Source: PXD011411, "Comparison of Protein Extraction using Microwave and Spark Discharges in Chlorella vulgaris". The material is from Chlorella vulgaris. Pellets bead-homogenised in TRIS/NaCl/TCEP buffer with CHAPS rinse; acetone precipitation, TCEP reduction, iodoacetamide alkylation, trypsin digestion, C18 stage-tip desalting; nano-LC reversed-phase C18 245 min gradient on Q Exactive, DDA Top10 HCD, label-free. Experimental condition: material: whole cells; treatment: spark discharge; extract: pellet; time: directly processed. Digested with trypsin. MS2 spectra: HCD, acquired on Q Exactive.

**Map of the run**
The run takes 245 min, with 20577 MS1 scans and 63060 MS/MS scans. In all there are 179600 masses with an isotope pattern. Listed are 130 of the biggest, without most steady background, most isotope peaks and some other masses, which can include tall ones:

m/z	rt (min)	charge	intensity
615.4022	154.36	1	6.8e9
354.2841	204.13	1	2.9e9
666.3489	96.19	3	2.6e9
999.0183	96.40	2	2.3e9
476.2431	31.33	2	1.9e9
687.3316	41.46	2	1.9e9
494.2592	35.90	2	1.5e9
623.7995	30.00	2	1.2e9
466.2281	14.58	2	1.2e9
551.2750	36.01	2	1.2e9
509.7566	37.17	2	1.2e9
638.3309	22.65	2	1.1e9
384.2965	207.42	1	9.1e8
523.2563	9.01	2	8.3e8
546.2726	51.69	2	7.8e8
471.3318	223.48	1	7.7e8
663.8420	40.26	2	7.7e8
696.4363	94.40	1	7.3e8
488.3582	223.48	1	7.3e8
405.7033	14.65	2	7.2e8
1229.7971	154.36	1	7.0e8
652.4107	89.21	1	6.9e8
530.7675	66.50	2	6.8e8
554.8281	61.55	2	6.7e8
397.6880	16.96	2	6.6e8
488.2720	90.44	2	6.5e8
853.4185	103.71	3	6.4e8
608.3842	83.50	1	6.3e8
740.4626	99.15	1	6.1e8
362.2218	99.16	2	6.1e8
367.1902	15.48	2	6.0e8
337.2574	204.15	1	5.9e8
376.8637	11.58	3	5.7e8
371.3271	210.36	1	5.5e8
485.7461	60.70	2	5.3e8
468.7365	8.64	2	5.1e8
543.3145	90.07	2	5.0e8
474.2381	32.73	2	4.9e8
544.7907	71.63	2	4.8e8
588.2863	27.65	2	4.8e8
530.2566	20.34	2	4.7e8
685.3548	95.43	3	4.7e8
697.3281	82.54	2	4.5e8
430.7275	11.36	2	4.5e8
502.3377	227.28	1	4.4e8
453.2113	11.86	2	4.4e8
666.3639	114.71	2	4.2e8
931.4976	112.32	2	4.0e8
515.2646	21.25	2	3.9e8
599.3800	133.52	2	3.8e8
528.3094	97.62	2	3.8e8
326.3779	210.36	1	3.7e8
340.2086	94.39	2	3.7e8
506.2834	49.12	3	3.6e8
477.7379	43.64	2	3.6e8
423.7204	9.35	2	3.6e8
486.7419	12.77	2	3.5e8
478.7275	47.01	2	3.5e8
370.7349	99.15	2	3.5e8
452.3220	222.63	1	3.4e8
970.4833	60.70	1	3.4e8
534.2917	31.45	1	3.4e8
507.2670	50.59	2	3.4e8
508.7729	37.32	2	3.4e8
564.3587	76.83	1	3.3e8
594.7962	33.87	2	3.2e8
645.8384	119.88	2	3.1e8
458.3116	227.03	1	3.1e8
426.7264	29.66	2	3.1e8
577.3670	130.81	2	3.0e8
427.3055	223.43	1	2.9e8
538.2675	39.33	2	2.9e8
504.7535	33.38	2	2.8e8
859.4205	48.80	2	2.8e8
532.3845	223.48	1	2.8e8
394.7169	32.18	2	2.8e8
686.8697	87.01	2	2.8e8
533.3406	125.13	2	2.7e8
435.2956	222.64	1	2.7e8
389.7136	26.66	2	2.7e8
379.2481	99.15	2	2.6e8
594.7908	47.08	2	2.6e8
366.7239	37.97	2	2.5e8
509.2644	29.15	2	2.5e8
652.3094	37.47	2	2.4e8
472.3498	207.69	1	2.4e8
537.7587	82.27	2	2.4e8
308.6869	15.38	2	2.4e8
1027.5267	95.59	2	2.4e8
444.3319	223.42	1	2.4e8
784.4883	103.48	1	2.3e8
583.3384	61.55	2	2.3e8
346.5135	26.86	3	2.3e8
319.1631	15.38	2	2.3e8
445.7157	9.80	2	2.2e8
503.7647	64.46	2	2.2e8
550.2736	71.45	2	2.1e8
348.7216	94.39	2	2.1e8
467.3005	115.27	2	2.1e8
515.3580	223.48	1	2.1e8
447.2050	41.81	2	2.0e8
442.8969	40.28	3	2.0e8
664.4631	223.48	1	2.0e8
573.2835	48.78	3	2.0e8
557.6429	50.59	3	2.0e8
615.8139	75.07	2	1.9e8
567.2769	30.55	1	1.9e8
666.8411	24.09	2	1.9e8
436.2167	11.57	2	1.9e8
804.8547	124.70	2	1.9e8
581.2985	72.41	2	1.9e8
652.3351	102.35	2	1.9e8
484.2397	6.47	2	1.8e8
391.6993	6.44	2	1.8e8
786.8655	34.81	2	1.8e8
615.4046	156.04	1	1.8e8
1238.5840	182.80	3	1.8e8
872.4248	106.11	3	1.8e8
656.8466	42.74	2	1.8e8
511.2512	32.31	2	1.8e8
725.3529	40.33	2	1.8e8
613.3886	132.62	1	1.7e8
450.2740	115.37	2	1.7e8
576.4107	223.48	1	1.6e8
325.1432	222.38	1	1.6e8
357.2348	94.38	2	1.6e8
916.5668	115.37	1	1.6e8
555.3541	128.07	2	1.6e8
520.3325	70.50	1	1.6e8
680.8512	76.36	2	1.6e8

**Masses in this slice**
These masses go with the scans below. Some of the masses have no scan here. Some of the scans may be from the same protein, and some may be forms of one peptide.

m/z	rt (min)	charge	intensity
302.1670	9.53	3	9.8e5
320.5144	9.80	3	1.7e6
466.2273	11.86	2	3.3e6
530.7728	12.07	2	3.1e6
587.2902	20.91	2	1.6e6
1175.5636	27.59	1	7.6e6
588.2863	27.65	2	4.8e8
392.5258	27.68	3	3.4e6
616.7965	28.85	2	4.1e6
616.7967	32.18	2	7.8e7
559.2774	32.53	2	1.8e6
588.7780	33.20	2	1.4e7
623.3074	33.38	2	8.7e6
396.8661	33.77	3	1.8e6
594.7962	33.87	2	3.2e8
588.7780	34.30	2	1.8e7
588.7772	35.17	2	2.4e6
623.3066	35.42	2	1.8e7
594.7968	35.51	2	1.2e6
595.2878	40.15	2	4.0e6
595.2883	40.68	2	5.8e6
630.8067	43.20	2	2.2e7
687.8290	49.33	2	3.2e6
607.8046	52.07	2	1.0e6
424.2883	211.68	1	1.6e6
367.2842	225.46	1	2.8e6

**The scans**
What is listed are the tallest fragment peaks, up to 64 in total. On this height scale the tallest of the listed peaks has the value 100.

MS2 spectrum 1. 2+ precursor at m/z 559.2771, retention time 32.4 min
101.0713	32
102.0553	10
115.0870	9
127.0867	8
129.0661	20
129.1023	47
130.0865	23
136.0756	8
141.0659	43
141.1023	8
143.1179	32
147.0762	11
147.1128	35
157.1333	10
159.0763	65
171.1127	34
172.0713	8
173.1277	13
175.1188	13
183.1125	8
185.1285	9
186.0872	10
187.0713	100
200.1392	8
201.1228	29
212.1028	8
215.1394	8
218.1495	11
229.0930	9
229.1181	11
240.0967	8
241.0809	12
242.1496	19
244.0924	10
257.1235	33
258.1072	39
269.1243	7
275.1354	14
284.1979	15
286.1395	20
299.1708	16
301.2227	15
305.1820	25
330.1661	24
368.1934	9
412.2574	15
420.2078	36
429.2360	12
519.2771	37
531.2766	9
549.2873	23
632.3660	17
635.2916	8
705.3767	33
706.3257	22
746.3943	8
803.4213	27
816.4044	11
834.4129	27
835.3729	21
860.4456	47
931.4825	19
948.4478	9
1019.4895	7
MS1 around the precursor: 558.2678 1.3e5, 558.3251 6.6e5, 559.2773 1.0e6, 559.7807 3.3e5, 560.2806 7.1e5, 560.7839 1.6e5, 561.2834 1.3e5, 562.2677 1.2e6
Fragment annotation:
mz,ion
101.0713,int. AG-CO
129.0661,int. AG
129.1023,y1-H2O
130.0865,y1-NH3
147.1128,y1
159.0763,a2
172.0713,int. GN
186.0872,int. AGG
187.0713,b2
200.1392,y2-H2O
201.1228,y2-NH3
218.1495,y2
229.0930,int. GGN
240.0967,b3-H2O
244.0924,int. DAG
258.1072,b3
305.1820,y3
420.2078,y4
519.2771,y5
632.3660,y6
746.3943,y7
803.4213,y8
860.4456,y9
931.4825,y10
Best hit: ADAGGNLVDSAK
Probability correct: 0.99
From: Antifreeze protein (D9Q98_007843, A0A9D4THP8)

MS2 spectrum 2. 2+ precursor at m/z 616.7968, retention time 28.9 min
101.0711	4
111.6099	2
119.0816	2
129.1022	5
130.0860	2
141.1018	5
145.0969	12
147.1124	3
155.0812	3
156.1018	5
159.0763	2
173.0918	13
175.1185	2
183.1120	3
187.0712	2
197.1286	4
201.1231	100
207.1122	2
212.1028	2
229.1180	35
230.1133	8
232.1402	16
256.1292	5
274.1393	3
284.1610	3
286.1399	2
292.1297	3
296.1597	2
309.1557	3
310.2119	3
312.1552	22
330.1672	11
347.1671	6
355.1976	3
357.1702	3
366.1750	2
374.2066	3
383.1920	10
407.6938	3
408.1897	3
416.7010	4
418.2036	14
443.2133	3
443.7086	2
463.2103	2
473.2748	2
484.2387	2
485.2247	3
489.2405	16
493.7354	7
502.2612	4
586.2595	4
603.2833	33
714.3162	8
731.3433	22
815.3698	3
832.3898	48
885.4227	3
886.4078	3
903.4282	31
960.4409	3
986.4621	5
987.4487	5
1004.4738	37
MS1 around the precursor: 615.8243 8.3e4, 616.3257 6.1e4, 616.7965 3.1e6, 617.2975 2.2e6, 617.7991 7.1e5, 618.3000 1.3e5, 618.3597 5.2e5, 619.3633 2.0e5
Fragment annotation:
mz,ion
101.0711,Q immonium
145.0969,int. TA-CO
155.0812,int. TA-H2O
173.0918,int. TA
175.1185,y1
201.1231,a2
212.1028,int. TQ-H2O
229.1180,b2
230.1133,int. TQ
256.1292,int. TAT-H2O
274.1393,int. TAT
312.1552,b3-H2O
330.1672,b3
347.1671,y2
357.1702,y6-H2O^2
366.1750,y6^2
383.1920,b4-H2O
407.6938,y7-H2O^2
408.1897,y7-NH3^2
416.7010,y7^2
418.2036,y3
443.2133,y8-H2O^2
443.7086,y8-NH3^2
484.2387,b5-H2O
489.2405,y4
493.7354,y9-H2O^2
586.2595,y5-NH3
603.2833,y5
714.3162,y6-NH3
731.3433,y6
815.3698,y7-NH3
832.3898,y7
885.4227,y8-H2O
886.4078,y8-NH3
903.4282,y8
986.4621,y9-H2O
987.4487,y9-NH3
1004.4738,y9
Best hit: DITATQNAAD[Carbamidomethyl]R
Probability correct: 0.65
From: Antifreeze protein (D9Q98_007843, A0A9D4THP8), if the peptide is right

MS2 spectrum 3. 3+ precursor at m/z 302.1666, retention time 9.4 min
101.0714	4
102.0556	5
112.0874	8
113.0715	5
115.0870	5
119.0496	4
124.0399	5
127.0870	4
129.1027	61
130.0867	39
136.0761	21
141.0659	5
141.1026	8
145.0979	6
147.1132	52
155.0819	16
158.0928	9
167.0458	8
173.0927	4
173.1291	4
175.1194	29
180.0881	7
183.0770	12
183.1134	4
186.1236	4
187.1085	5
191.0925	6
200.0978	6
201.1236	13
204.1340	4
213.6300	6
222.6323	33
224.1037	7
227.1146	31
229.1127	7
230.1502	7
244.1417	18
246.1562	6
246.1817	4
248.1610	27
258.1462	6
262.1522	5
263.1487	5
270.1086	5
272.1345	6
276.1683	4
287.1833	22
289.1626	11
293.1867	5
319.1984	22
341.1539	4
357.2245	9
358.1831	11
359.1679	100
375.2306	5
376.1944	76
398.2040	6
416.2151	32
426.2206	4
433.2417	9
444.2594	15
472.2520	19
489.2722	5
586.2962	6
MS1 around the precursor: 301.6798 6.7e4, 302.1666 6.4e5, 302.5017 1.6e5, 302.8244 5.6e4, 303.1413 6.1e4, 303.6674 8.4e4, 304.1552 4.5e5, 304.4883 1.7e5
Fragment annotation:
mz,ion
112.0874,R-NH3 immonium
129.1027,y1-H2O
130.0867,y1-NH3
145.0979,int. AT-CO
147.1132,y1
155.0819,int. AT-H2O
173.0927,int. AT
180.0881,b3^2
227.1146,b2-NH3
230.1502,y2-H2O
244.1417,b2
248.1610,y2
272.1345,int. RD
319.1984,y3
341.1539,b3-H2O
359.1679,b3
416.2151,y4-NH3
433.2417,y4
444.2594,a4
472.2520,b4
586.2962,b5
Best hit: SRDINATK
Probability correct: 0.99
From: Antifreeze protein (D9Q98_007843, A0A9D4THP8)

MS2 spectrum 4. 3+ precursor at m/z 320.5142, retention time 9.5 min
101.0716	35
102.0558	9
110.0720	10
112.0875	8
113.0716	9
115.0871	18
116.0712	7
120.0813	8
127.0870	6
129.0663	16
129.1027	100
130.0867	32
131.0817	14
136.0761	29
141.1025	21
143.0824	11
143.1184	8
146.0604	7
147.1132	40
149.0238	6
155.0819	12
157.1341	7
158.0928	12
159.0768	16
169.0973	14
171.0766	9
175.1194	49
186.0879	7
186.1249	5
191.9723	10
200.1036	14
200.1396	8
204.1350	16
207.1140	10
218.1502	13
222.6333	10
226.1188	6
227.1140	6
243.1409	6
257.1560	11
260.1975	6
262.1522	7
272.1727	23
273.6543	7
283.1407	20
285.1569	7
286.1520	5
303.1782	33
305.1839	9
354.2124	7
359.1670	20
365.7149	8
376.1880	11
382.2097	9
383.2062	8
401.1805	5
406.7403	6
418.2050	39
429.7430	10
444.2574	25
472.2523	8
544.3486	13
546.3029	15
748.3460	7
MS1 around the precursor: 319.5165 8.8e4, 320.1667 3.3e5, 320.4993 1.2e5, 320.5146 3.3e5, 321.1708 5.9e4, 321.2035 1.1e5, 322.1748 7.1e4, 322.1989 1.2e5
Fragment annotation:
mz,ion
112.0875,R-NH3 immonium
131.0817,a2
158.0928,y1-NH3
159.0768,b2
175.1194,y1
200.1036,int. GAA
273.6543,y5^2
283.1407,b4-H2O
286.1520,y3-NH3
303.1782,y3
365.7149,y7^2
401.1805,y4-NH3
418.2050,y4
429.7430,y9^2
546.3029,y5
Best hit: TGAALKDGAR
Probability correct: 0.99
From: Antifreeze protein (D9Q98_007843, A0A9D4THP8)

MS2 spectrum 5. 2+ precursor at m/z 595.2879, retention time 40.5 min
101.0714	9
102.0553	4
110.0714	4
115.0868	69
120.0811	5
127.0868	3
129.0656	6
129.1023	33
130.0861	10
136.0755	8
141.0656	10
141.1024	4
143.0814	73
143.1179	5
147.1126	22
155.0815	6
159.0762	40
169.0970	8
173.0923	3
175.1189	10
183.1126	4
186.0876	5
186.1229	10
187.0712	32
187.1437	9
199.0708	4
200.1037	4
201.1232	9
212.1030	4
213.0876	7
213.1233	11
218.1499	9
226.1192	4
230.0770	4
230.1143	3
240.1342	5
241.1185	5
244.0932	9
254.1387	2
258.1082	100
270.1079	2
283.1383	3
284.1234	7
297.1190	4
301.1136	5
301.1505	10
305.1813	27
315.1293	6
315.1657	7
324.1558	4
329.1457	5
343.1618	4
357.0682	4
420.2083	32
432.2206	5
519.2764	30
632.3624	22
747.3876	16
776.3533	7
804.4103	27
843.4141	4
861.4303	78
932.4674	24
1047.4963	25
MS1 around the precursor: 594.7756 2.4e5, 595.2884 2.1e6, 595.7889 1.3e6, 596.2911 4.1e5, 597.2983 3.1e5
Compared with scan 1, this peptide measures about 72.02 Da heavier. The peaks in common include scan 1's y1, y2, y3, y4, y5 and y6. Shifted by that mass: that scan's y9 to 932.4674 (y10 here).
Fragment annotation:
mz,ion
101.0714,int. AG-CO
115.0868,a2
129.0656,int. AG
129.1023,y1-H2O
130.0861,y1-NH3
141.0656,int. SA-H2O
143.0814,b2
147.1126,y1
159.0762,int. SA
186.0876,int. AGG
187.0712,int. AD
201.1232,y2-NH3
218.1499,y2
230.0770,int. GGN[Deamidated]
230.1143,a3
244.0932,int. DAG
258.1082,b3
301.1136,int. DAGG
301.1505,a4
305.1813,y3
315.1293,int. ADAG
329.1457,b4
343.1618,int. GGN[Deamidated]L
420.2083,y4
519.2764,y5
632.3624,y6
747.3876,y7
804.4103,y8
843.4141,y9-H2O
861.4303,y9
932.4674,y10
1047.4963,y11
Best hit: AADAGGN[Deamidated]LVDSAK
Probability correct: 0.99
From: Antifreeze protein (D9Q98_007843, A0A9D4THP8)

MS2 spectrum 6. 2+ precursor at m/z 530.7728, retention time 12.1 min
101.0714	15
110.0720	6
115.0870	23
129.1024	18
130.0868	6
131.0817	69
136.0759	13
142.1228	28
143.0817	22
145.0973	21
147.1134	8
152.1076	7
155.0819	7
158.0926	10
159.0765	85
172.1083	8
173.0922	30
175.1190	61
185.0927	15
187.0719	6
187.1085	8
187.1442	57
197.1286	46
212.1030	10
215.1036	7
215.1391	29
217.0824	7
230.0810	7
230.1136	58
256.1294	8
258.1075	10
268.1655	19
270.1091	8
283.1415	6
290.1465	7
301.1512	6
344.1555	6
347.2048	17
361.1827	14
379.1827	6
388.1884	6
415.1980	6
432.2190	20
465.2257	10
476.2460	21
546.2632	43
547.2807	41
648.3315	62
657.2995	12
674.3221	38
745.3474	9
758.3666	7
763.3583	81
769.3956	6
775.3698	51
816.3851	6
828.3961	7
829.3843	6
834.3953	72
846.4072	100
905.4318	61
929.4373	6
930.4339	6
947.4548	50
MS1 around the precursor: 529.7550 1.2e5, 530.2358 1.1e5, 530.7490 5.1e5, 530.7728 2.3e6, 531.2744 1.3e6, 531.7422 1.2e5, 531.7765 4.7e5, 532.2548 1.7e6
Fragment annotation:
mz,ion
101.0714,Q immonium
115.0870,int. AA-CO
143.0817,int. AA
145.0973,int. TA-CO
155.0819,int. TA-H2O
158.0926,y1-NH3
159.0765,int. AD-CO
173.0922,int. TA
175.1190,y1
187.0719,int. AD
187.1442,a2
197.1286,b2-H2O
212.1030,int. TQ-H2O
215.1391,b2
230.1136,int. TQ
258.1075,int. AAD
268.1655,b3-H2O
283.1415,int. ATQ-H2O
290.1465,y2
301.1512,int. ATQ
344.1555,y3-NH3
361.1827,y3
379.1827,y7-H2O^2
388.1884,y7^2
415.1980,y4-NH3
432.2190,y4
465.2257,y9-H2O^2
546.2632,y5
657.2995,y6-NH3
674.3221,y6
775.3698,y7
828.3961,y8-H2O
829.3843,y8-NH3
846.4072,y8
929.4373,y9-H2O
930.4339,y9-NH3
947.4548,y9
Best hit: ITATQNAADR
Probability correct: 0.99
From: Antifreeze protein (D9Q98_007843, A0A9D4THP8)

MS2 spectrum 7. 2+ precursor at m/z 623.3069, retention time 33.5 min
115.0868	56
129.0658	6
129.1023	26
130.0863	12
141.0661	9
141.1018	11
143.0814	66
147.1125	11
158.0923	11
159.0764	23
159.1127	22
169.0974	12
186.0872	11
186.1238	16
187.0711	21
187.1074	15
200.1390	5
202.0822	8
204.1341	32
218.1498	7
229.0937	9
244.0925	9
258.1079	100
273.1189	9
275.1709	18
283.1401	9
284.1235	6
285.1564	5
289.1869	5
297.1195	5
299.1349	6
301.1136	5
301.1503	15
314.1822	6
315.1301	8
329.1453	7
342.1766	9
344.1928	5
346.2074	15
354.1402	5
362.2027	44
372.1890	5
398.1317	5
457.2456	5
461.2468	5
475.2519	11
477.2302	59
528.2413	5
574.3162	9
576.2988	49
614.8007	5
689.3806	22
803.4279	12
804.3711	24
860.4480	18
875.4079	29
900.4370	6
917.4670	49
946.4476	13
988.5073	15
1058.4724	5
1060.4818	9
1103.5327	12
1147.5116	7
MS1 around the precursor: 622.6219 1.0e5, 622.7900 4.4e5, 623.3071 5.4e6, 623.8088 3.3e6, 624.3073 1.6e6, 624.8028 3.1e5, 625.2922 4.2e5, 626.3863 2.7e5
Against scan 5, this peptide measures about 56.04 Da heavier. Recurring here: scan 5's b2, b3 and b4. Moved by the same mass: scan 5's y7 to 803.4279, y8 to 860.4480, y9 to 917.4670, y10 to 988.5073, y11 to 1103.5327.
Fragment annotation:
mz,ion
115.0868,a2
129.0658,int. AG
141.0661,int. SA-H2O
143.0814,b2
159.0764,int. SA
186.0872,int. AGG
186.1238,y1-H2O
187.0711,int. AD
187.1074,y1-NH3
204.1341,y1
229.0937,int. GGN
244.0925,int. DAG
258.1079,b3
275.1709,y2
285.1564,int. GNL
301.1136,int. DAGG
301.1503,a4
315.1301,int. ADAG
329.1453,b4
342.1766,int. GGNL
344.1928,y3-H2O
362.2027,y3
477.2302,y4
576.2988,y5
689.3806,y6
803.4279,y7
860.4480,y8
900.4370,y9-NH3
917.4670,y9
988.5073,y10
1103.5327,y11
Best hit: AADAGGNLVDSAK[Carbamidomethyl]
Probability correct: 0.65
From: Antifreeze protein (D9Q98_007843, A0A9D4THP8), if the peptide is right

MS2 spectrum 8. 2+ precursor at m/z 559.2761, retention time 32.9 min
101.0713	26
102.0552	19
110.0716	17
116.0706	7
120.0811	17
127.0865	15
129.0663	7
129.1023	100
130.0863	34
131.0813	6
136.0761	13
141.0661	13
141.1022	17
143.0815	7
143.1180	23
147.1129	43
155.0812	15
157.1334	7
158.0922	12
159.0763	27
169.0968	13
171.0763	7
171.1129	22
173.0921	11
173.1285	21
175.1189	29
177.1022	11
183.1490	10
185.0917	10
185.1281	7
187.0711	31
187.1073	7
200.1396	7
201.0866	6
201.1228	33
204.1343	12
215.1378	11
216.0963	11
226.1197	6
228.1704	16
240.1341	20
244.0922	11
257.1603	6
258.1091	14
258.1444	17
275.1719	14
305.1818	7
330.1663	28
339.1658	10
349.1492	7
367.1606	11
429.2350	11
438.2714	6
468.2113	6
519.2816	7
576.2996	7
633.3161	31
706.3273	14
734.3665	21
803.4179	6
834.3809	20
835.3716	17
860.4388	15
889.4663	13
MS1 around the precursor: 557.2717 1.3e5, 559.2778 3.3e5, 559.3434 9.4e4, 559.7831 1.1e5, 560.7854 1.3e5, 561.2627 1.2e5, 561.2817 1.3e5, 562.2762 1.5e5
The same precursor as scan 1. The peaks in common include scan 1's b2, b3, y1, y3, y5, y8 and y9.
Fragment annotation:
mz,ion
129.1023,y1-H2O
130.0863,y1-NH3
147.1129,y1
159.0763,a2
187.0711,b2
200.1396,y2-H2O
201.1228,y2-NH3
244.0922,int. DAG
258.1091,b3
305.1818,y3
519.2816,y5
803.4179,y8
860.4388,y9
Best hit: ADAGGNLVDSAK
Probability correct: 0.99
From: Antifreeze protein (D9Q98_007843, A0A9D4THP8)

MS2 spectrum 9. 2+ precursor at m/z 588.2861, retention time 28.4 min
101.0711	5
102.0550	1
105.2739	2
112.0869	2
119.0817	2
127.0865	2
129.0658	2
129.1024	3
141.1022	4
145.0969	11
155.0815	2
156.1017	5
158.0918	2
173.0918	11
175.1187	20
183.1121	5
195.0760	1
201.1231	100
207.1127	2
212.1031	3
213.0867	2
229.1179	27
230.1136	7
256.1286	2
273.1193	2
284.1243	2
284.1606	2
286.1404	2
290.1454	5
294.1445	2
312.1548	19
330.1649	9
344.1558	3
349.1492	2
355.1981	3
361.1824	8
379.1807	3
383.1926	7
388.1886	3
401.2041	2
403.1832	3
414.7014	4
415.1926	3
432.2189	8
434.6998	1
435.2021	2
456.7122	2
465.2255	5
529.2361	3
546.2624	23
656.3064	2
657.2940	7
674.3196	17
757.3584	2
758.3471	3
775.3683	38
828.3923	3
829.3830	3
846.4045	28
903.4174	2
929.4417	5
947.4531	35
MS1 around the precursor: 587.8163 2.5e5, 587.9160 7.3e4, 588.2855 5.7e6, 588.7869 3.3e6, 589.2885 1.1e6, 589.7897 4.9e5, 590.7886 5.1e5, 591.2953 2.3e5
Relative to scan 6, this peptide measures about 115.03 Da heavier. Recurring here: scan 6's y3, y4, y5, y6, y7, y7^2, y8 and y9. Moved by the same mass: scan 6's b2 to 330.1649 (b3 here).
Fragment annotation:
mz,ion
101.0711,Q immonium
112.0869,R-NH3 immonium
145.0969,int. TA-CO
155.0815,int. TA-H2O
158.0918,y1-NH3
173.0918,int. TA
175.1187,y1
201.1231,a2
212.1031,int. TQ-H2O
229.1179,b2
230.1136,int. TQ
273.1193,y2-NH3
290.1454,y2
312.1548,b3-H2O
330.1649,b3
344.1558,y3-NH3
361.1824,y3
379.1807,y7-H2O^2
383.1926,b4-H2O
388.1886,y7^2
401.2041,b4
414.7014,y8-H2O^2
415.1926,y4-NH3
432.2189,y4
465.2255,y9-H2O^2
529.2361,y5-NH3
546.2624,y5
656.3064,y6-H2O
657.2940,y6-NH3
674.3196,y6
757.3584,y7-H2O
758.3471,y7-NH3
775.3683,y7
828.3923,y8-H2O
829.3830,y8-NH3
846.4045,y8
929.4417,y9-H2O
947.4531,y9
Best hit: DITATQNAADR
Probability correct: 0.99
From: Antifreeze protein (D9Q98_007843, A0A9D4THP8)

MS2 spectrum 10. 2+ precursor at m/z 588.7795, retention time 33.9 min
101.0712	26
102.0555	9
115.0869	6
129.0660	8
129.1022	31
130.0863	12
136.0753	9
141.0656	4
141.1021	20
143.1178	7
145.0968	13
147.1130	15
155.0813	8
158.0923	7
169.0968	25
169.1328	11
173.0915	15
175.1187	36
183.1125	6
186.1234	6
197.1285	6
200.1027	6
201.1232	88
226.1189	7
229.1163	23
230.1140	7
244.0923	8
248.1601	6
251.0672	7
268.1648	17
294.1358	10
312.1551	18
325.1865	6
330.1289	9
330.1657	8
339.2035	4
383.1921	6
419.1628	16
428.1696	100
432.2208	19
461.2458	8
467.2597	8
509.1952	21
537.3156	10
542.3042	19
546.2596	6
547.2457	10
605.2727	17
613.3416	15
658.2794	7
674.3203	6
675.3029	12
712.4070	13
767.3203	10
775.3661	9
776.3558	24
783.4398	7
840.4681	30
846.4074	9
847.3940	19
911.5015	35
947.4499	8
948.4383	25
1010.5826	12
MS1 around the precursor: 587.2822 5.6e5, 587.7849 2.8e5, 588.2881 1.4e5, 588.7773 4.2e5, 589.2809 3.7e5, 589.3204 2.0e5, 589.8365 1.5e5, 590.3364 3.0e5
Compared with scan 9, this peptide measures about 0.99 Da heavier. Shared peaks include scan 9's b2, b3, y1 and y4. Shifted by that mass: that scan's y5 to 547.2457, y6 to 675.3029, y7 to 776.3558, y8 to 847.3940, y9 to 948.4383.
Fragment annotation:
mz,ion
101.0712,Q immonium
158.0923,y1-NH3
175.1187,y1
201.1232,a2
229.1163,b2
312.1551,b3-H2O
330.1657,b3
383.1921,b4-H2O
432.2208,y4
547.2457,y5
658.2794,y6-NH3
675.3029,y6
776.3558,y7
847.3940,y8
948.4383,y9
Best hit: DITATQN[Deamidated]AADR
Probability correct: 0.90
Alternatives: DITATQ[Deamidated]NAADR, probability 0.05
From: Antifreeze protein (D9Q98_007843, A0A9D4THP8)

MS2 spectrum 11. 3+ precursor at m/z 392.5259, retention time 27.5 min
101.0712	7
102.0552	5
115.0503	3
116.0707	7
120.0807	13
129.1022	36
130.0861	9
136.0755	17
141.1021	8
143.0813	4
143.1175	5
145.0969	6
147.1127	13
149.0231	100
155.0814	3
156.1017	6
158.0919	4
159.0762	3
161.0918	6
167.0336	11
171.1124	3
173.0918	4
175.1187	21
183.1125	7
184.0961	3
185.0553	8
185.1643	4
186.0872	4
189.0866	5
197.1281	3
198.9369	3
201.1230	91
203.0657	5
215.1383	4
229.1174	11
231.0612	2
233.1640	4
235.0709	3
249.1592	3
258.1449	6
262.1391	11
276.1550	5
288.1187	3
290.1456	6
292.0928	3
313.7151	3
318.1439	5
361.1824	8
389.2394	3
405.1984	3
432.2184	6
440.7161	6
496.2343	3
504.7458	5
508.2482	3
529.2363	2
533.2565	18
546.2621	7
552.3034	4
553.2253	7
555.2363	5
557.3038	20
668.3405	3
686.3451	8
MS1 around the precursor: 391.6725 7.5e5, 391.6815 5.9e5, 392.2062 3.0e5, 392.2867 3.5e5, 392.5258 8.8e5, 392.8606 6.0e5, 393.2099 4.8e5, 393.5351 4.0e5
The same neutral mass as scan 9, at another charge. The peaks in common include that scan's b2, y1, y2, y3, y4 and y5.
Fragment annotation:
mz,ion
101.0712,Q immonium
158.0919,y1-NH3
175.1187,y1
201.1230,a2
229.1174,b2
290.1456,y2
361.1824,y3
432.2184,y4
529.2363,y5-NH3
546.2621,y5
Best hit: DITATQNAADR
Probability correct: 0.99
From: Antifreeze protein (D9Q98_007843, A0A9D4THP8)

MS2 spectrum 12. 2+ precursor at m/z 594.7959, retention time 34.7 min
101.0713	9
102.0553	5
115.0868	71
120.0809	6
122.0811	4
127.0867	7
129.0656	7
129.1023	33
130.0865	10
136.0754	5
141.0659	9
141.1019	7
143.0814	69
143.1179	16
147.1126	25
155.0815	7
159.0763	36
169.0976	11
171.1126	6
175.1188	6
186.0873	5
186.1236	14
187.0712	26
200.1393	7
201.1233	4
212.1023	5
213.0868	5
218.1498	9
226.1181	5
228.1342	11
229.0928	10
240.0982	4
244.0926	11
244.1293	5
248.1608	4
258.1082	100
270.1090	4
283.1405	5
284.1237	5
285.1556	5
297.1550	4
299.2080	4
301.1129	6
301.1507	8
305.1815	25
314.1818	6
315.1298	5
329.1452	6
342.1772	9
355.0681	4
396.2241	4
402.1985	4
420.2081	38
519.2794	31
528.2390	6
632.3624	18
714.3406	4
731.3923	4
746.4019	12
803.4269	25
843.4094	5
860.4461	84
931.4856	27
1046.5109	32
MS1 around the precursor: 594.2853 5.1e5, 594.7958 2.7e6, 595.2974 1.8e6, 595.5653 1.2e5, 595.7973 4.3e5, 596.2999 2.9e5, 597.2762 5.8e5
Relative to scan 5, this peptide measures about 0.98 Da lighter. Shared peaks include scan 5's b3, b4, y1, y2, y3, y4, y5 and y6. Shifted by that mass: that scan's y7 to 746.4019, y8 to 803.4269, y9 to 860.4461, y10 to 931.4856, y11 to 1046.5109.
Fragment annotation:
mz,ion
101.0713,int. AG-CO
115.0868,a2
129.0656,int. AG
129.1023,y1-H2O
130.0865,y1-NH3
141.0659,int. SA-H2O
143.0814,b2
147.1126,y1
159.0763,int. SA
186.0873,int. AGG
187.0712,int. AD
200.1393,y2-H2O
201.1233,y2-NH3
218.1498,y2
228.1342,int. NL
229.0928,int. GGN
240.0982,b3-H2O
244.0926,int. DAG
258.1082,b3
285.1556,int. GNL
301.1129,int. DAGG
301.1507,a4
305.1815,y3
315.1298,int. ADAG
329.1452,b4
342.1772,int. GGNL
402.1985,y4-H2O
420.2081,y4
519.2794,y5
632.3624,y6
746.4019,y7
803.4269,y8
860.4461,y9
931.4856,y10
1046.5109,y11
Best hit: AADAGGNLVDSAK
Probability correct: 0.99
From: Antifreeze protein (D9Q98_007843, A0A9D4THP8)

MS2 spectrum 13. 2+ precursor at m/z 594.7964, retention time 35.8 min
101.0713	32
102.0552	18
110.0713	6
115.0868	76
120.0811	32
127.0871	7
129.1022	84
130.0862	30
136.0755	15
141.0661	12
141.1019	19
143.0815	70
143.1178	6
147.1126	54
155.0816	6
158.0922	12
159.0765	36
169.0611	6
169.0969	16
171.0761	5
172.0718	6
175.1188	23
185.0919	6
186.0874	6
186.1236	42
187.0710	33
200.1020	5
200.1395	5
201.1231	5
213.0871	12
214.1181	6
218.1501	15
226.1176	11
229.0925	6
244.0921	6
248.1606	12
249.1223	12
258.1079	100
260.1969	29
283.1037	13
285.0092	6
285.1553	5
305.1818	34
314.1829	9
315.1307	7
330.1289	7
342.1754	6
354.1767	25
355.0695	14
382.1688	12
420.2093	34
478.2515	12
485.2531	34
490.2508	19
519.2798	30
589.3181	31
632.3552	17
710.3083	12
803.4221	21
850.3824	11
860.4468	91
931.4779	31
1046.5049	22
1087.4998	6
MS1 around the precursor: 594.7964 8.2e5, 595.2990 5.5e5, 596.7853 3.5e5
Same precursor as scan 12. The peaks in common include that scan's y3, y4, y5, y6, y8, y9, y10 and y11.
Fragment annotation:
mz,ion
115.0868,a2
129.1022,y1-H2O
130.0862,y1-NH3
141.0661,int. SA-H2O
143.0815,b2
147.1126,y1
159.0765,int. SA
172.0718,int. GN
186.0874,int. AGG
187.0710,int. AD
200.1395,y2-H2O
201.1231,y2-NH3
218.1501,y2
229.0925,int. GGN
244.0921,int. DAG
258.1079,b3
285.1553,int. GNL
305.1818,y3
315.1307,int. ADAG
342.1754,int. GGNL
420.2093,y4
519.2798,y5
632.3552,y6
803.4221,y8
860.4468,y9
931.4779,y10
1046.5049,y11
Best hit: AADAGGNLVDSAK
Probability correct: 0.99
From: Antifreeze protein (D9Q98_007843, A0A9D4THP8)

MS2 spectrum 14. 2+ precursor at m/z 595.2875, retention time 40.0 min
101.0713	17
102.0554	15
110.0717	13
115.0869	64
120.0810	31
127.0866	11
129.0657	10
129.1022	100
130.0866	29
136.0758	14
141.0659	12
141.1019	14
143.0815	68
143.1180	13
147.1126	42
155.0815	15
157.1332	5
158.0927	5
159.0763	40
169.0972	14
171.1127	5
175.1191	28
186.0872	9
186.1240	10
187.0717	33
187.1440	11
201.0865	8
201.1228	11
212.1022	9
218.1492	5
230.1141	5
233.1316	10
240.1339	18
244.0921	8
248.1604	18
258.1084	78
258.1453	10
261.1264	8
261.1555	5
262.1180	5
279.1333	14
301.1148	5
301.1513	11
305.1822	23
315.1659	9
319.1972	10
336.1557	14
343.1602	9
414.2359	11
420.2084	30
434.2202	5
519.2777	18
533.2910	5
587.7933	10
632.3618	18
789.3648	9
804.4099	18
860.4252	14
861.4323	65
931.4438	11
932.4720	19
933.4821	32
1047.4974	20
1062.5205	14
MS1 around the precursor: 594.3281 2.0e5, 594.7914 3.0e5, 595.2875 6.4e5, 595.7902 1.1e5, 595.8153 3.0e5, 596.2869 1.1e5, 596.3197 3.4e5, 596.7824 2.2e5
Same precursor as scan 5. The peaks in common include scan 5's y3, y4, y5, y6, y8, y9, y10 and y11.
Fragment annotation:
mz,ion
101.0713,int. AG-CO
115.0869,a2
129.0657,int. AG
129.1022,y1-H2O
130.0866,y1-NH3
141.0659,int. SA-H2O
143.0815,b2
147.1126,y1
159.0763,int. SA
186.0872,int. AGG
187.0717,int. AD
201.1228,y2-NH3
218.1492,y2
230.1141,a3
244.0921,int. DAG
258.1084,b3
301.1148,int. DAGG
305.1822,y3
343.1602,int. GGN[Deamidated]L
420.2084,y4
519.2777,y5
632.3618,y6
804.4099,y8
861.4323,y9
932.4720,y10
1047.4974,y11
Best hit: AADAGGN[Deamidated]LVDSAK
Probability correct: 0.98
From: Antifreeze protein (D9Q98_007843, A0A9D4THP8)

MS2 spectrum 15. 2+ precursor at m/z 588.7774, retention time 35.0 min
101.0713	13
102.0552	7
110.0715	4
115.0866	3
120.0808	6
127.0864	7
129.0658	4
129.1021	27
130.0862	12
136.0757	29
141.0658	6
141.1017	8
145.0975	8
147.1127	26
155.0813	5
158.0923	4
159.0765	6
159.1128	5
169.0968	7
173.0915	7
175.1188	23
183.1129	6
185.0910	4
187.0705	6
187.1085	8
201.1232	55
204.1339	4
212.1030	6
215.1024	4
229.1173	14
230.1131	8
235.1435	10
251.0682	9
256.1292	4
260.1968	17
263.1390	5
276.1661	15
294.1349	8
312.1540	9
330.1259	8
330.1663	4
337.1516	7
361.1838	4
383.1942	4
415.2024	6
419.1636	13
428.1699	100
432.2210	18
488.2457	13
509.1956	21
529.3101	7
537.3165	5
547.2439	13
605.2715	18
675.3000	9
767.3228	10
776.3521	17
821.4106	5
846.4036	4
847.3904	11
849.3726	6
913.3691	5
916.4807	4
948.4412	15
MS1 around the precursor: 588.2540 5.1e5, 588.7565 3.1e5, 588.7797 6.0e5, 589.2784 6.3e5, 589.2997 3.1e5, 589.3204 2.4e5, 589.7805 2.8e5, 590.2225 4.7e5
Same precursor as scan 10. The peaks in common include scan 10's b3, y1, y4, y5, y6, y7, y8 and y9.
Fragment annotation:
mz,ion
101.0713,Q immonium
158.0923,y1-NH3
175.1188,y1
201.1232,a2
229.1173,b2
312.1540,b3-H2O
330.1663,b3
361.1838,y3
383.1942,b4-H2O
432.2210,y4
547.2439,y5
675.3000,y6
776.3521,y7
847.3904,y8
948.4412,y9
Best hit: DITATQN[Deamidated]AADR
Probability correct: 0.98
From: Antifreeze protein (D9Q98_007843, A0A9D4THP8)

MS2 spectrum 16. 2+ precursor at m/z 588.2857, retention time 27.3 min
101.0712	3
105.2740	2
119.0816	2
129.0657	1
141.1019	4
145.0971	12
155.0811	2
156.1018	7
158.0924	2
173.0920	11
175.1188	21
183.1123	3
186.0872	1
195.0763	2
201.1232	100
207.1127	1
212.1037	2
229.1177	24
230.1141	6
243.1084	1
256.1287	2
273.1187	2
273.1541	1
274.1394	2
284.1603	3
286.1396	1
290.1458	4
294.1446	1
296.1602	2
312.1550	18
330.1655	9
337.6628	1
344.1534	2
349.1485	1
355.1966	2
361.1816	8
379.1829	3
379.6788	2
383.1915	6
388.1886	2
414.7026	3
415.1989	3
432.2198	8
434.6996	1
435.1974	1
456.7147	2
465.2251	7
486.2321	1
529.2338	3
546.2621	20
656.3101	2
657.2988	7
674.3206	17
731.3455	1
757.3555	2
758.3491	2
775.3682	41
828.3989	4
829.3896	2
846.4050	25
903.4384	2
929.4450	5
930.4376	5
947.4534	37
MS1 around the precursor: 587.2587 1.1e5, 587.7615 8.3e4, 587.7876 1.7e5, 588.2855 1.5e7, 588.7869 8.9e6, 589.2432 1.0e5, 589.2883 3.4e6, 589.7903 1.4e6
Same precursor as scan 9. Shared peaks include that scan's y3, y4, y5, y6, y7, y7^2, y8 and y9.
Fragment annotation:
mz,ion
101.0712,Q immonium
145.0971,int. TA-CO
155.0811,int. TA-H2O
158.0924,y1-NH3
173.0920,int. TA
175.1188,y1
186.0872,int. NA
201.1232,a2
212.1037,int. TQ-H2O
229.1177,b2
230.1141,int. TQ
243.1084,int. QN
256.1287,int. TAT-H2O
273.1187,y2-NH3
274.1394,int. TAT
290.1458,y2
312.1550,b3-H2O
330.1655,b3
337.6628,y6^2
344.1534,y3-NH3
361.1816,y3
379.1829,y7-H2O^2
379.6788,y7-NH3^2
383.1915,b4-H2O
388.1886,y7^2
414.7026,y8-H2O^2
432.2198,y4
465.2251,y9-H2O^2
529.2338,y5-NH3
546.2621,y5
656.3101,y6-H2O
657.2988,y6-NH3
674.3206,y6
757.3555,y7-H2O
758.3491,y7-NH3
775.3682,y7
828.3989,y8-H2O
846.4050,y8
929.4450,y9-H2O
947.4534,y9
Best hit: DITATQNAADR
Probability correct: 0.99
From: Antifreeze protein (D9Q98_007843, A0A9D4THP8)

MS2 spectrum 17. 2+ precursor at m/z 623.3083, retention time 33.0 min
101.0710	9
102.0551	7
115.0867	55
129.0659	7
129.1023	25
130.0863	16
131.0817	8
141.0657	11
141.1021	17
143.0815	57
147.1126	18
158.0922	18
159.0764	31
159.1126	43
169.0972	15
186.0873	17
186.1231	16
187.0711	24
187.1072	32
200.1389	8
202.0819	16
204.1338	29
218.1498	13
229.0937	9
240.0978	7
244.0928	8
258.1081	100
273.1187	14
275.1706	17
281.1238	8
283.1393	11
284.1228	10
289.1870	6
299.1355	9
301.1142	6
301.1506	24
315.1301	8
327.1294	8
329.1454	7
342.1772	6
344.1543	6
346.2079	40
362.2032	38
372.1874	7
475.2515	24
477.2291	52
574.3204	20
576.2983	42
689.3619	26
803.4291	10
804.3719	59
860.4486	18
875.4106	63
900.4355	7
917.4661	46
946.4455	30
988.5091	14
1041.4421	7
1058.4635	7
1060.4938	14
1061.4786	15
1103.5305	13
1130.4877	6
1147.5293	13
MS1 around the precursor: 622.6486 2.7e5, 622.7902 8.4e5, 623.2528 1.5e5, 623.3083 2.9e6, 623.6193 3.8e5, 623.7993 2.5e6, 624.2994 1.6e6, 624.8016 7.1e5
Fragment annotation:
mz,ion
101.0710,int. AG-CO
115.0867,a2
129.0659,int. AG
131.0817,int. SA-CO
141.0657,int. SA-H2O
143.0815,b2
159.0764,int. SA
186.0873,int. AGG
186.1231,y1-H2O
187.0711,int. AD
187.1072,y1-NH3
204.1338,y1
229.0937,int. GGN
240.0978,b3-H2O
244.0928,int. DAG
258.1081,b3
275.1706,y2
301.1142,int. DAGG
301.1506,a4
315.1301,int. ADAG
329.1454,b4
342.1772,int. GGNL
362.2032,y3
477.2291,y4
576.2983,y5
803.4291,y7
860.4486,y8
900.4355,y9-NH3
917.4661,y9
988.5091,y10
1103.5305,y11
Best hit: AADAGGNLVDSAK[Carbamidomethyl]
Probability correct: 0.40
Alternatives: AADAGGNLVD[Carbamidomethyl]SAK, probability 0.10
From: Antifreeze protein (D9Q98_007843, A0A9D4THP8), if the peptide is right

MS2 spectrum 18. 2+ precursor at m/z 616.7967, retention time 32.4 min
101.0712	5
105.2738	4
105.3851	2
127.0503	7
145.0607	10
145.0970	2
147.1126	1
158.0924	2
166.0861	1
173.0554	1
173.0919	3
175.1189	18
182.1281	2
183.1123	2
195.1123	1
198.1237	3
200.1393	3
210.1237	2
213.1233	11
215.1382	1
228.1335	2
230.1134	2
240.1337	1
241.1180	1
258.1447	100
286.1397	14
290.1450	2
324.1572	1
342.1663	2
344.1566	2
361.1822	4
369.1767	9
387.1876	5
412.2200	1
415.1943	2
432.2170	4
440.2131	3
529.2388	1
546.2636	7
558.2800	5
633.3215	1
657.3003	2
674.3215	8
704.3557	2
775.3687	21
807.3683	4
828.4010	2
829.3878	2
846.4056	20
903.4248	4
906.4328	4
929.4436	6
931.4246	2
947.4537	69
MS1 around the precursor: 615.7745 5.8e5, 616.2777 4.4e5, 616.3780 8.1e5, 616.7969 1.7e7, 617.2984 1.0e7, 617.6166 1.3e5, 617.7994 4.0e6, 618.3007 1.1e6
Relative to scan 9, the neutral mass is about 57.02 Da heavier. Recurring here: scan 9's y2, y3, y4, y5, y6, y7, y8 and y9. Shifted by that mass: scan 9's b2 to 286.1397, b3 to 387.1876.
Fragment annotation:
mz,ion
101.0712,Q immonium
145.0607,a1
145.0970,int. TA-CO
158.0924,y1-NH3
173.0554,b1
173.0919,int. TA
175.1189,y1
215.1382,int. IT
230.1134,int. TQ
258.1447,a2
286.1397,b2
290.1450,y2
344.1566,y3-NH3
361.1822,y3
369.1767,b3-H2O
387.1876,b3
415.1943,y4-NH3
432.2170,y4
440.2131,b4-H2O
529.2388,y5-NH3
546.2636,y5
657.3003,y6-NH3
674.3215,y6
775.3687,y7
828.4010,y8-H2O
846.4056,y8
929.4436,y9-H2O
947.4537,y9
Best hit: [Carbamidomethyl]-DITATQNAADR
Probability correct: 0.80
Alternatives: D[Carbamidomethyl]ITATQNAADR, probability 0.10
From: Antifreeze protein (D9Q98_007843, A0A9D4THP8)

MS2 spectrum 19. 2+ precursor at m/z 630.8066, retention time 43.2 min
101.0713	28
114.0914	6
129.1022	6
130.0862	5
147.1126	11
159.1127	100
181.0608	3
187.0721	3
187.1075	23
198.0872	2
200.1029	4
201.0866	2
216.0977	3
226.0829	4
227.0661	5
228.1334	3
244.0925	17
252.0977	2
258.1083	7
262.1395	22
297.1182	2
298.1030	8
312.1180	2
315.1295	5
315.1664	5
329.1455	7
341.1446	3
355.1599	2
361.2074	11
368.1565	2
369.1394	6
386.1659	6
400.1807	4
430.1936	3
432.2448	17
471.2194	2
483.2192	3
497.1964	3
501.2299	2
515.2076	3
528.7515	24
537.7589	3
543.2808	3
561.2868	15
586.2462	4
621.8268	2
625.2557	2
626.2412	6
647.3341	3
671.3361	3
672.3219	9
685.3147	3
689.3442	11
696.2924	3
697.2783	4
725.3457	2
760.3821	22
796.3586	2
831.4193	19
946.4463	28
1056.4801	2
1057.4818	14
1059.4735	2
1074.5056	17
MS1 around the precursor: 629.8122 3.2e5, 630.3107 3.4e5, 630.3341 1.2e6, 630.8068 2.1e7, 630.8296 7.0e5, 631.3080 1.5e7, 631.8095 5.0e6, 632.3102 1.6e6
Fragment annotation:
mz,ion
101.0713,Q immonium
129.1022,y1-H2O
130.0862,y1-NH3
147.1126,y1
159.1127,a2
187.0721,int. DA
187.1075,b2
200.1029,int. AQ
201.0866,int. EA
216.0977,int. QD-CO
228.1334,int. VQ
244.0925,int. QD
258.1083,int. QE
262.1395,y2
315.1295,int. QDA
315.1664,b3
329.1455,int. AQE
361.2074,y3
386.1659,int. QDAA
400.1807,int. AAQE
430.1936,b4
432.2448,y4
483.2192,b5-H2O
501.2299,b5
528.7515,y10-H2O^2
537.7589,y10^2
543.2808,y5-H2O
561.2868,y5
671.3361,y6-H2O
672.3219,y6-NH3
689.3442,y6
760.3821,y7
831.4193,y8
946.4463,y9
1057.4818,y10-NH3
1074.5056,y10
Best hit: SVQDAAQEAVDK
Probability correct: 0.99
From: Antifreeze protein (D9Q98_007843, A0A9D4THP8)

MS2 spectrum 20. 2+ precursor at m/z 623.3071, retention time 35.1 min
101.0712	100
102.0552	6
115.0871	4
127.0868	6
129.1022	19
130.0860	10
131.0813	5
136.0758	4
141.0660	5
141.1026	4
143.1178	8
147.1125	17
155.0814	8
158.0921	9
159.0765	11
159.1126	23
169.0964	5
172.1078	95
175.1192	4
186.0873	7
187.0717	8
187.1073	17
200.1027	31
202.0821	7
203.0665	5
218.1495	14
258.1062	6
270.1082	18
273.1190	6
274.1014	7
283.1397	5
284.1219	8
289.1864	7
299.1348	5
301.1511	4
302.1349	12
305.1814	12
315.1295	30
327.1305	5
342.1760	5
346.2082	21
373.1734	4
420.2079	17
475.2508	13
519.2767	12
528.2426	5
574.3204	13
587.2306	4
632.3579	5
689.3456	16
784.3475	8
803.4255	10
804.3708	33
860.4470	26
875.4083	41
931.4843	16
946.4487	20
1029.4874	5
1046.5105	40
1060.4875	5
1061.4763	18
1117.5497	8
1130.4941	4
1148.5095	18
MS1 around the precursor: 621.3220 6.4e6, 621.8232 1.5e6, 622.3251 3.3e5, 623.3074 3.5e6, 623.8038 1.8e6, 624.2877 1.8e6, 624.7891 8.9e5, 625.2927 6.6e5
Compared with scan 13, this peptide measures about 57.02 Da heavier. The peaks in common include scan 13's y3, y4, y5, y6, y8, y9, y10 and y11. Moved by the same mass: scan 13's b2 to 200.1027, b3 to 315.1295.
Fragment annotation:
mz,ion
101.0712,a1
129.1022,y1-H2O
130.0860,y1-NH3
131.0813,int. SA-CO
141.0660,int. SA-H2O
147.1125,y1
159.0765,int. SA
172.1078,a2
186.0873,int. AGG
187.0717,int. AD
200.1027,b2
203.0665,int. DS
218.1495,y2
258.1062,int. ADA
274.1014,int. DSA
284.1219,int. VDS-H2O
302.1349,int. VDS
305.1814,y3
315.1295,b3
342.1760,int. GGNL
373.1734,int. VDSA
420.2079,y4
519.2767,y5
632.3579,y6
803.4255,y8
860.4470,y9
931.4843,y10
1029.4874,y11-NH3
1046.5105,y11
1117.5497,y12
Best hit: [Carbamidomethyl]-AADAGGNLVDSAK
Probability correct: 0.80
From: Antifreeze protein (D9Q98_007843, A0A9D4THP8), if the peptide is right

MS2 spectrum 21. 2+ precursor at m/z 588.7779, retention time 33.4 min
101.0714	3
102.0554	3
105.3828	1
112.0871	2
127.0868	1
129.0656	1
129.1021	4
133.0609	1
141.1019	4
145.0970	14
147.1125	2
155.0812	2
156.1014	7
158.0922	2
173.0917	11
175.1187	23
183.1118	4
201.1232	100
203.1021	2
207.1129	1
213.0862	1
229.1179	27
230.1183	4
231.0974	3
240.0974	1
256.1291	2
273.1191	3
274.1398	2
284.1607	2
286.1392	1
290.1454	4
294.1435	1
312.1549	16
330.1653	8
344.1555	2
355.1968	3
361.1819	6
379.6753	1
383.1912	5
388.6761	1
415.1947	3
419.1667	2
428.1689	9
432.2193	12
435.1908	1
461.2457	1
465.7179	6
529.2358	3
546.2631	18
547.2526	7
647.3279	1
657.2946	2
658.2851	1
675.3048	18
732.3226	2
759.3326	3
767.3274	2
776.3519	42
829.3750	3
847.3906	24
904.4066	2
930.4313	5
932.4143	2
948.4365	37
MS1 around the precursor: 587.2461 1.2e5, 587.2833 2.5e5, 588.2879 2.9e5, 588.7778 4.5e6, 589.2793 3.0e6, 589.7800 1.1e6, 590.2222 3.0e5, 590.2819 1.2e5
Same precursor as scan 15, but 2 min earlier. A modification may sit on another residue here, which would move the fragments between the two sites. The peaks in common include scan 15's b3, y1, y3, y4, y6, y7, y8 and y9.
Fragment annotation:
mz,ion
112.0871,R-NH3 immonium
145.0970,int. TA-CO
155.0812,int. TA-H2O
158.0922,y1-NH3
173.0917,int. TA
175.1187,y1
201.1232,a2
203.1021,int. TQ[Deamidated]-CO
213.0862,int. TQ[Deamidated]-H2O
229.1179,b2
231.0974,int. TQ[Deamidated]
256.1291,int. TAT-H2O
273.1191,y2-NH3
274.1398,int. TAT
290.1454,y2
312.1549,b3-H2O
330.1653,b3
344.1555,y3-NH3
361.1819,y3
379.6753,y7-H2O^2
383.1912,b4-H2O
388.6761,y7^2
415.1947,y4-NH3
432.2193,y4
465.7179,y9-H2O^2
529.2358,y5-NH3
546.2631,y5
657.2946,y6-H2O
675.3048,y6
759.3326,y7-NH3
776.3519,y7
829.3750,y8-H2O
847.3906,y8
930.4313,y9-H2O
948.4365,y9
Best hit: DITATQ[Deamidated]NAADR
Probability correct: 0.65
Alternatives: DITATQN[Deamidated]AADR, probability 0.35
From: Antifreeze protein (D9Q98_007843, A0A9D4THP8)

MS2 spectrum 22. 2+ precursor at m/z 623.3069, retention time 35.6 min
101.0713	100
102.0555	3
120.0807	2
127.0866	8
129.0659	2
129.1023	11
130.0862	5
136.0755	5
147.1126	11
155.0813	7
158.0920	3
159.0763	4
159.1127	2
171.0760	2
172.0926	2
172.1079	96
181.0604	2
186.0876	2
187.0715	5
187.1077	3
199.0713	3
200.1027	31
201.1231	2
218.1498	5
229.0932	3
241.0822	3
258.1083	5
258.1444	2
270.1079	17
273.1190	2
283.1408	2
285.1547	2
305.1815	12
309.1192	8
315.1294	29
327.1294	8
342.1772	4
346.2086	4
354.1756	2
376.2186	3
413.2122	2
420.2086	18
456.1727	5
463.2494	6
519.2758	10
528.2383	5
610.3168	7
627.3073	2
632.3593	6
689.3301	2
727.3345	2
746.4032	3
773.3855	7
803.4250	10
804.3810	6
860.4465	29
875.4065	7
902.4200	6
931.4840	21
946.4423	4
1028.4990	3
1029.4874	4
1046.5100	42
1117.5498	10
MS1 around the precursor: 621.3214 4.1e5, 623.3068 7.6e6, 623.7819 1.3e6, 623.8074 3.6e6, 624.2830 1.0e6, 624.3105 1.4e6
Compared with scan 13, the neutral mass is about 57.02 Da heavier. Recurring here: scan 13's y3, y4, y5, y6, y8, y9, y10 and y11. Shifted by that mass: scan 13's b2 to 200.1027, b3 to 315.1294.
Fragment annotation:
mz,ion
101.0713,a1
129.0659,b1
129.1023,y1-H2O
130.0862,y1-NH3
147.1126,y1
159.0763,int. SA
172.1079,a2
186.0876,int. AGG
187.0715,int. AD
200.1027,b2
201.1231,y2-NH3
218.1498,y2
229.0932,int. GGN
258.1083,int. ADA
285.1547,int. GNL
305.1815,y3
315.1294,b3
342.1772,int. GGNL
420.2086,y4
519.2758,y5
632.3593,y6
727.3345,b8
746.4032,y7
803.4250,y8
860.4465,y9
931.4840,y10
1028.4990,y11-H2O
1029.4874,y11-NH3
1046.5100,y11
1117.5498,y12
Best hit: [Carbamidomethyl]-AADAGGNLVDSAK
Probability correct: 0.75
From: Antifreeze protein (D9Q98_007843, A0A9D4THP8), if the peptide is right

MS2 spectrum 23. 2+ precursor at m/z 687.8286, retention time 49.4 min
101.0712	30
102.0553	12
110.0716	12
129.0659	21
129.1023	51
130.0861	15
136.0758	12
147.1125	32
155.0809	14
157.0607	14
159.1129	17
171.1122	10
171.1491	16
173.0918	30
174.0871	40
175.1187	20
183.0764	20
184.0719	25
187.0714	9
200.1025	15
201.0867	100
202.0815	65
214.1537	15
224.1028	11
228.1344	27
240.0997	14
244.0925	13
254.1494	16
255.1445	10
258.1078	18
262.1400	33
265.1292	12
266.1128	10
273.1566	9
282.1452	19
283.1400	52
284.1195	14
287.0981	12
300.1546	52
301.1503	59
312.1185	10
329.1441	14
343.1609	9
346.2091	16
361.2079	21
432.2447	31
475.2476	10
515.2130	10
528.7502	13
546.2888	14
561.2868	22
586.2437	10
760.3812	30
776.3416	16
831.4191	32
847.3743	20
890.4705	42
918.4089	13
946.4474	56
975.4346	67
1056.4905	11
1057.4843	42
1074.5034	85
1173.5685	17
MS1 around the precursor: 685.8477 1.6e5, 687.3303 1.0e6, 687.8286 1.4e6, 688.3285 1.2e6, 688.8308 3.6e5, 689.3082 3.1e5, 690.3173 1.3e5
Relative to scan 19, this peptide measures about 114.04 Da heavier. The peaks in common include that scan's y2, y3, y4, y5, y7, y8, y9 and y10. Moved by the same mass: scan 19's b2 to 301.1503 (b3 here).
Fragment annotation:
mz,ion
101.0712,Q immonium
102.0553,E immonium
129.1023,y1-H2O
130.0861,y1-NH3
147.1125,y1
171.1122,int. AV
173.0918,int. EA-CO
174.0871,a2
183.0764,int. EA-H2O
184.0719,b2-H2O
187.0714,int. DA
200.1025,int. AQ
201.0867,int. EA
202.0815,b2
228.1344,int. VQ
240.0997,int. QE-H2O
244.0925,int. QD
258.1078,int. QE
262.1400,y2
273.1566,a3
282.1452,int. EAV-H2O
283.1400,b3-H2O
300.1546,int. EAV
301.1503,b3
329.1441,int. AQE
343.1609,int. VQD
361.2079,y3
432.2447,y4
528.7502,y10-H2O^2
561.2868,y5
760.3812,y7
831.4191,y8
946.4474,y9
1056.4905,y10-H2O
1057.4843,y10-NH3
1074.5034,y10
1173.5685,y11
Best hit: NSVQDAAQEAVDK
Probability correct: 0.99
From: Antifreeze protein (D9Q98_007843, A0A9D4THP8)

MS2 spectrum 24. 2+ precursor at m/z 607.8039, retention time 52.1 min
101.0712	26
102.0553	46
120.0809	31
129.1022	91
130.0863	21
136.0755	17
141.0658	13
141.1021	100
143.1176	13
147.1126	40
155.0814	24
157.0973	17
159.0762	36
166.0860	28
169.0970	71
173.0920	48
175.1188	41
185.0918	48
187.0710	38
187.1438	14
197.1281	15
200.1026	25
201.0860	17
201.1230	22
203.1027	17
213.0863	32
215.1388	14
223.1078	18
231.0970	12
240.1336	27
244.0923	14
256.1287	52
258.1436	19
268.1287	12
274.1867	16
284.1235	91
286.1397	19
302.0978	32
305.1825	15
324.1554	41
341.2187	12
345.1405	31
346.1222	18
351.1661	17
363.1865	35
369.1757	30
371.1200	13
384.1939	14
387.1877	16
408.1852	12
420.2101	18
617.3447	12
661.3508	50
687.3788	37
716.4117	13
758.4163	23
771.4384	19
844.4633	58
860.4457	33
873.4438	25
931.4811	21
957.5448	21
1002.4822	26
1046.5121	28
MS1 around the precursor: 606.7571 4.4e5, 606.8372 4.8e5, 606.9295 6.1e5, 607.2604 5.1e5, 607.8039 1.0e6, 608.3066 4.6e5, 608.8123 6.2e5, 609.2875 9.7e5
Compared with scan 13, the neutral mass is about 26.02 Da heavier. Recurring here: that scan's y1, y3, y4, y9, y10 and y11. Shifted by that mass: scan 13's b2 to 169.0970, b3 to 284.1235.
Fragment annotation:
mz,ion
129.1022,y1-H2O
130.0863,y1-NH3
141.1021,a2
147.1126,y1
169.0970,b2
201.1230,y2-NH3
244.0923,int. DAG
256.1287,a3
284.1235,b3
305.1825,y3
420.2101,y4
860.4457,y9
931.4811,y10
1046.5121,y11
Best hit: [Delta:H(2)C(2)]-AADAGGNLVDSAK
Probability correct: 0.85
From: Antifreeze protein (D9Q98_007843, A0A9D4THP8)

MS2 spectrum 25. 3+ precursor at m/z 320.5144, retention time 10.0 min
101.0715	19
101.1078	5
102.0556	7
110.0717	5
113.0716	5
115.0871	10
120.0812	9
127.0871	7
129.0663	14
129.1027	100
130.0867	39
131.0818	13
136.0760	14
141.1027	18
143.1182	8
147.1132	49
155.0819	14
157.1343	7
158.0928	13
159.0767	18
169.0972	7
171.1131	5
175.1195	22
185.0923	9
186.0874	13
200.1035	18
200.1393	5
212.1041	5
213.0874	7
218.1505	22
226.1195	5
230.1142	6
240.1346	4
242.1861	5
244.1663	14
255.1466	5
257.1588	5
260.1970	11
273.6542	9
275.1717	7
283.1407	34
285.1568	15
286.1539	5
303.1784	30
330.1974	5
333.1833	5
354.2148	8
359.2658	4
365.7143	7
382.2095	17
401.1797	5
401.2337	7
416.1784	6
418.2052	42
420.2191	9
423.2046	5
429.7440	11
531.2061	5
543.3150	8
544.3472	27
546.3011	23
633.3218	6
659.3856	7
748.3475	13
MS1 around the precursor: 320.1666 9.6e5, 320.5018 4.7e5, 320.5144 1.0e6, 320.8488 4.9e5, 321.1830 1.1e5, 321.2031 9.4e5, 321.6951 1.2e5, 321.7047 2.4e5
Same precursor as scan 4. Recurring here: scan 4's b2, y1, y3, y4, y5, y5^2, y7^2 and y9^2.
Fragment annotation:
mz,ion
101.1078,K immonium
131.0818,a2
158.0928,y1-NH3
159.0767,b2
175.1195,y1
200.1035,int. GAA
212.1041,b3-H2O
230.1142,b3
273.6542,y5^2
283.1407,b4-H2O
286.1539,y3-NH3
303.1784,y3
330.1974,y6^2
365.7143,y7^2
401.1797,y4-NH3
401.2337,y8^2
418.2052,y4
429.7440,y9^2
546.3011,y5
659.3856,y6
Best hit: TGAALKDGAR
Probability correct: 0.99
From: Antifreeze protein (D9Q98_007843, A0A9D4THP8)

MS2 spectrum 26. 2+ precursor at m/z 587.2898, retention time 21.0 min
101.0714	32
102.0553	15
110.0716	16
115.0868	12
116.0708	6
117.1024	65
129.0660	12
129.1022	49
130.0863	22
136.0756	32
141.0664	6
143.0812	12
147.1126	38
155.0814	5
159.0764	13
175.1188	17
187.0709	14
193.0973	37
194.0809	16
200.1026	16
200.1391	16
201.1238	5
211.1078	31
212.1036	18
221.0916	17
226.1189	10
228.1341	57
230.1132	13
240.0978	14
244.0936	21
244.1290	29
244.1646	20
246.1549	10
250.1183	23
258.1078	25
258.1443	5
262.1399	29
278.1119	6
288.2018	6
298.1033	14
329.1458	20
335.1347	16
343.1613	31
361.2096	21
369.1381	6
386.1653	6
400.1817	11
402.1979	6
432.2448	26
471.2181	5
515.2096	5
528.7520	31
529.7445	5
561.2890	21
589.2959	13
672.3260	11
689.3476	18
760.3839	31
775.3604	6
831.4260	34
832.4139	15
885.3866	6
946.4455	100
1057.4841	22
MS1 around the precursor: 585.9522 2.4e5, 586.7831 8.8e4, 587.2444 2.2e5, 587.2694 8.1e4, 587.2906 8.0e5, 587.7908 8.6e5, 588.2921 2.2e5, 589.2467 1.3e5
Relative to scan 19, the neutral mass is about 87.03 Da lighter. Recurring here: scan 19's y2, y3, y4, y5, y6, y7, y8 and y9. Moved by the same mass: that scan's b3 to 228.1341 (b2 here), b4 to 343.1613 (b3 here).
Fragment annotation:
mz,ion
101.0714,Q immonium
102.0553,E immonium
115.0868,int. AA-CO
129.1022,y1-H2O
130.0863,y1-NH3
143.0812,int. AA
147.1126,y1
159.0764,int. DA-CO
187.0709,int. DA
200.1026,int. AQ
200.1391,a2
211.1078,b2-NH3
228.1341,b2
230.1132,int. QE-CO
240.0978,int. QE-H2O
244.0936,int. QD
244.1290,y2-H2O
258.1078,int. QE
262.1399,y2
329.1458,int. AQE
343.1613,b3
361.2096,y3
386.1653,int. QDAA
400.1817,int. AAQE
432.2448,y4
528.7520,y10-H2O^2
561.2890,y5
672.3260,y6-NH3
689.3476,y6
760.3839,y7
831.4260,y8
946.4455,y9
1057.4841,y10-NH3
Best hit: VQDAAQEAVDK
Probability correct: 0.99
From: Antifreeze protein (D9Q98_007843, A0A9D4THP8)

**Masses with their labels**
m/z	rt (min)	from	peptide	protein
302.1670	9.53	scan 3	SRDINATK	Antifreeze protein (A0A9D4THP8)
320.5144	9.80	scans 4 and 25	TGAALKDGAR	Antifreeze protein (A0A9D4THP8)
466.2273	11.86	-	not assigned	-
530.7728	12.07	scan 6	ITATQNAADR	Antifreeze protein (A0A9D4THP8)
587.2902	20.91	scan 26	VQDAAQEAVDK	Antifreeze protein (A0A9D4THP8)
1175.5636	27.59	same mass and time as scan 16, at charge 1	DITATQNAADR	Antifreeze protein (A0A9D4THP8)
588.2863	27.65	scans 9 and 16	DITATQNAADR	Antifreeze protein (A0A9D4THP8)
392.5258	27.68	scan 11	DITATQNAADR	Antifreeze protein (A0A9D4THP8)
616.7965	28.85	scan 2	DITATQNAAD[Carbamidomethyl]R (uncertain)	Antifreeze protein (A0A9D4THP8), if the peptide is right
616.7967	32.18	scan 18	[Carbamidomethyl]-DITATQNAADR (site uncertain)	Antifreeze protein (A0A9D4THP8)
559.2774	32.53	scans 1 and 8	ADAGGNLVDSAK	Antifreeze protein (A0A9D4THP8)
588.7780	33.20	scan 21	DITATQ[Deamidated]NAADR (site uncertain)	Antifreeze protein (A0A9D4THP8)
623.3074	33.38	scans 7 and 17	AADAGGNLVDSAK[Carbamidomethyl] (uncertain)	Antifreeze protein (A0A9D4THP8), if the peptide is right
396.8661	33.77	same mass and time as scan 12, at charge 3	AADAGGNLVDSAK	Antifreeze protein (A0A9D4THP8)
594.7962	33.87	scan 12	AADAGGNLVDSAK	Antifreeze protein (A0A9D4THP8)
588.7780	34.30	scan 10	DITATQN[Deamidated]AADR (site uncertain)	Antifreeze protein (A0A9D4THP8)
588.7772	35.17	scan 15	DITATQN[Deamidated]AADR	Antifreeze protein (A0A9D4THP8)
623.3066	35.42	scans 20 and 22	[Carbamidomethyl]-AADAGGNLVDSAK (uncertain)	Antifreeze protein (A0A9D4THP8), if the peptide is right
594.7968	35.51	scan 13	AADAGGNLVDSAK	Antifreeze protein (A0A9D4THP8)
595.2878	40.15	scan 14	AADAGGN[Deamidated]LVDSAK	Antifreeze protein (A0A9D4THP8)
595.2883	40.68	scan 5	AADAGGN[Deamidated]LVDSAK	Antifreeze protein (A0A9D4THP8)
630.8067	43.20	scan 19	SVQDAAQEAVDK	Antifreeze protein (A0A9D4THP8)
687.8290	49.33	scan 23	NSVQDAAQEAVDK	Antifreeze protein (A0A9D4THP8)
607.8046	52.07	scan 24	[Delta:H(2)C(2)]-AADAGGNLVDSAK	Antifreeze protein (A0A9D4THP8)
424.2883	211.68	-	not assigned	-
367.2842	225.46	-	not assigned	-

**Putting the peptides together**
- Scans 1, 3, 4, 5, 6, 8, 9, 10, 11, 12, 13, 14, 15, 16, 18, 19, 21, 23, 24, 25 and 26: 9 peptides of Antifreeze protein (D9Q98_007843, A0A9D4THP8). These scans cover residues 421-443, 474-484, 516-523 and 537-549 of its 597 residues. Scans 2, 7, 17, 20 and 22 may belong here too.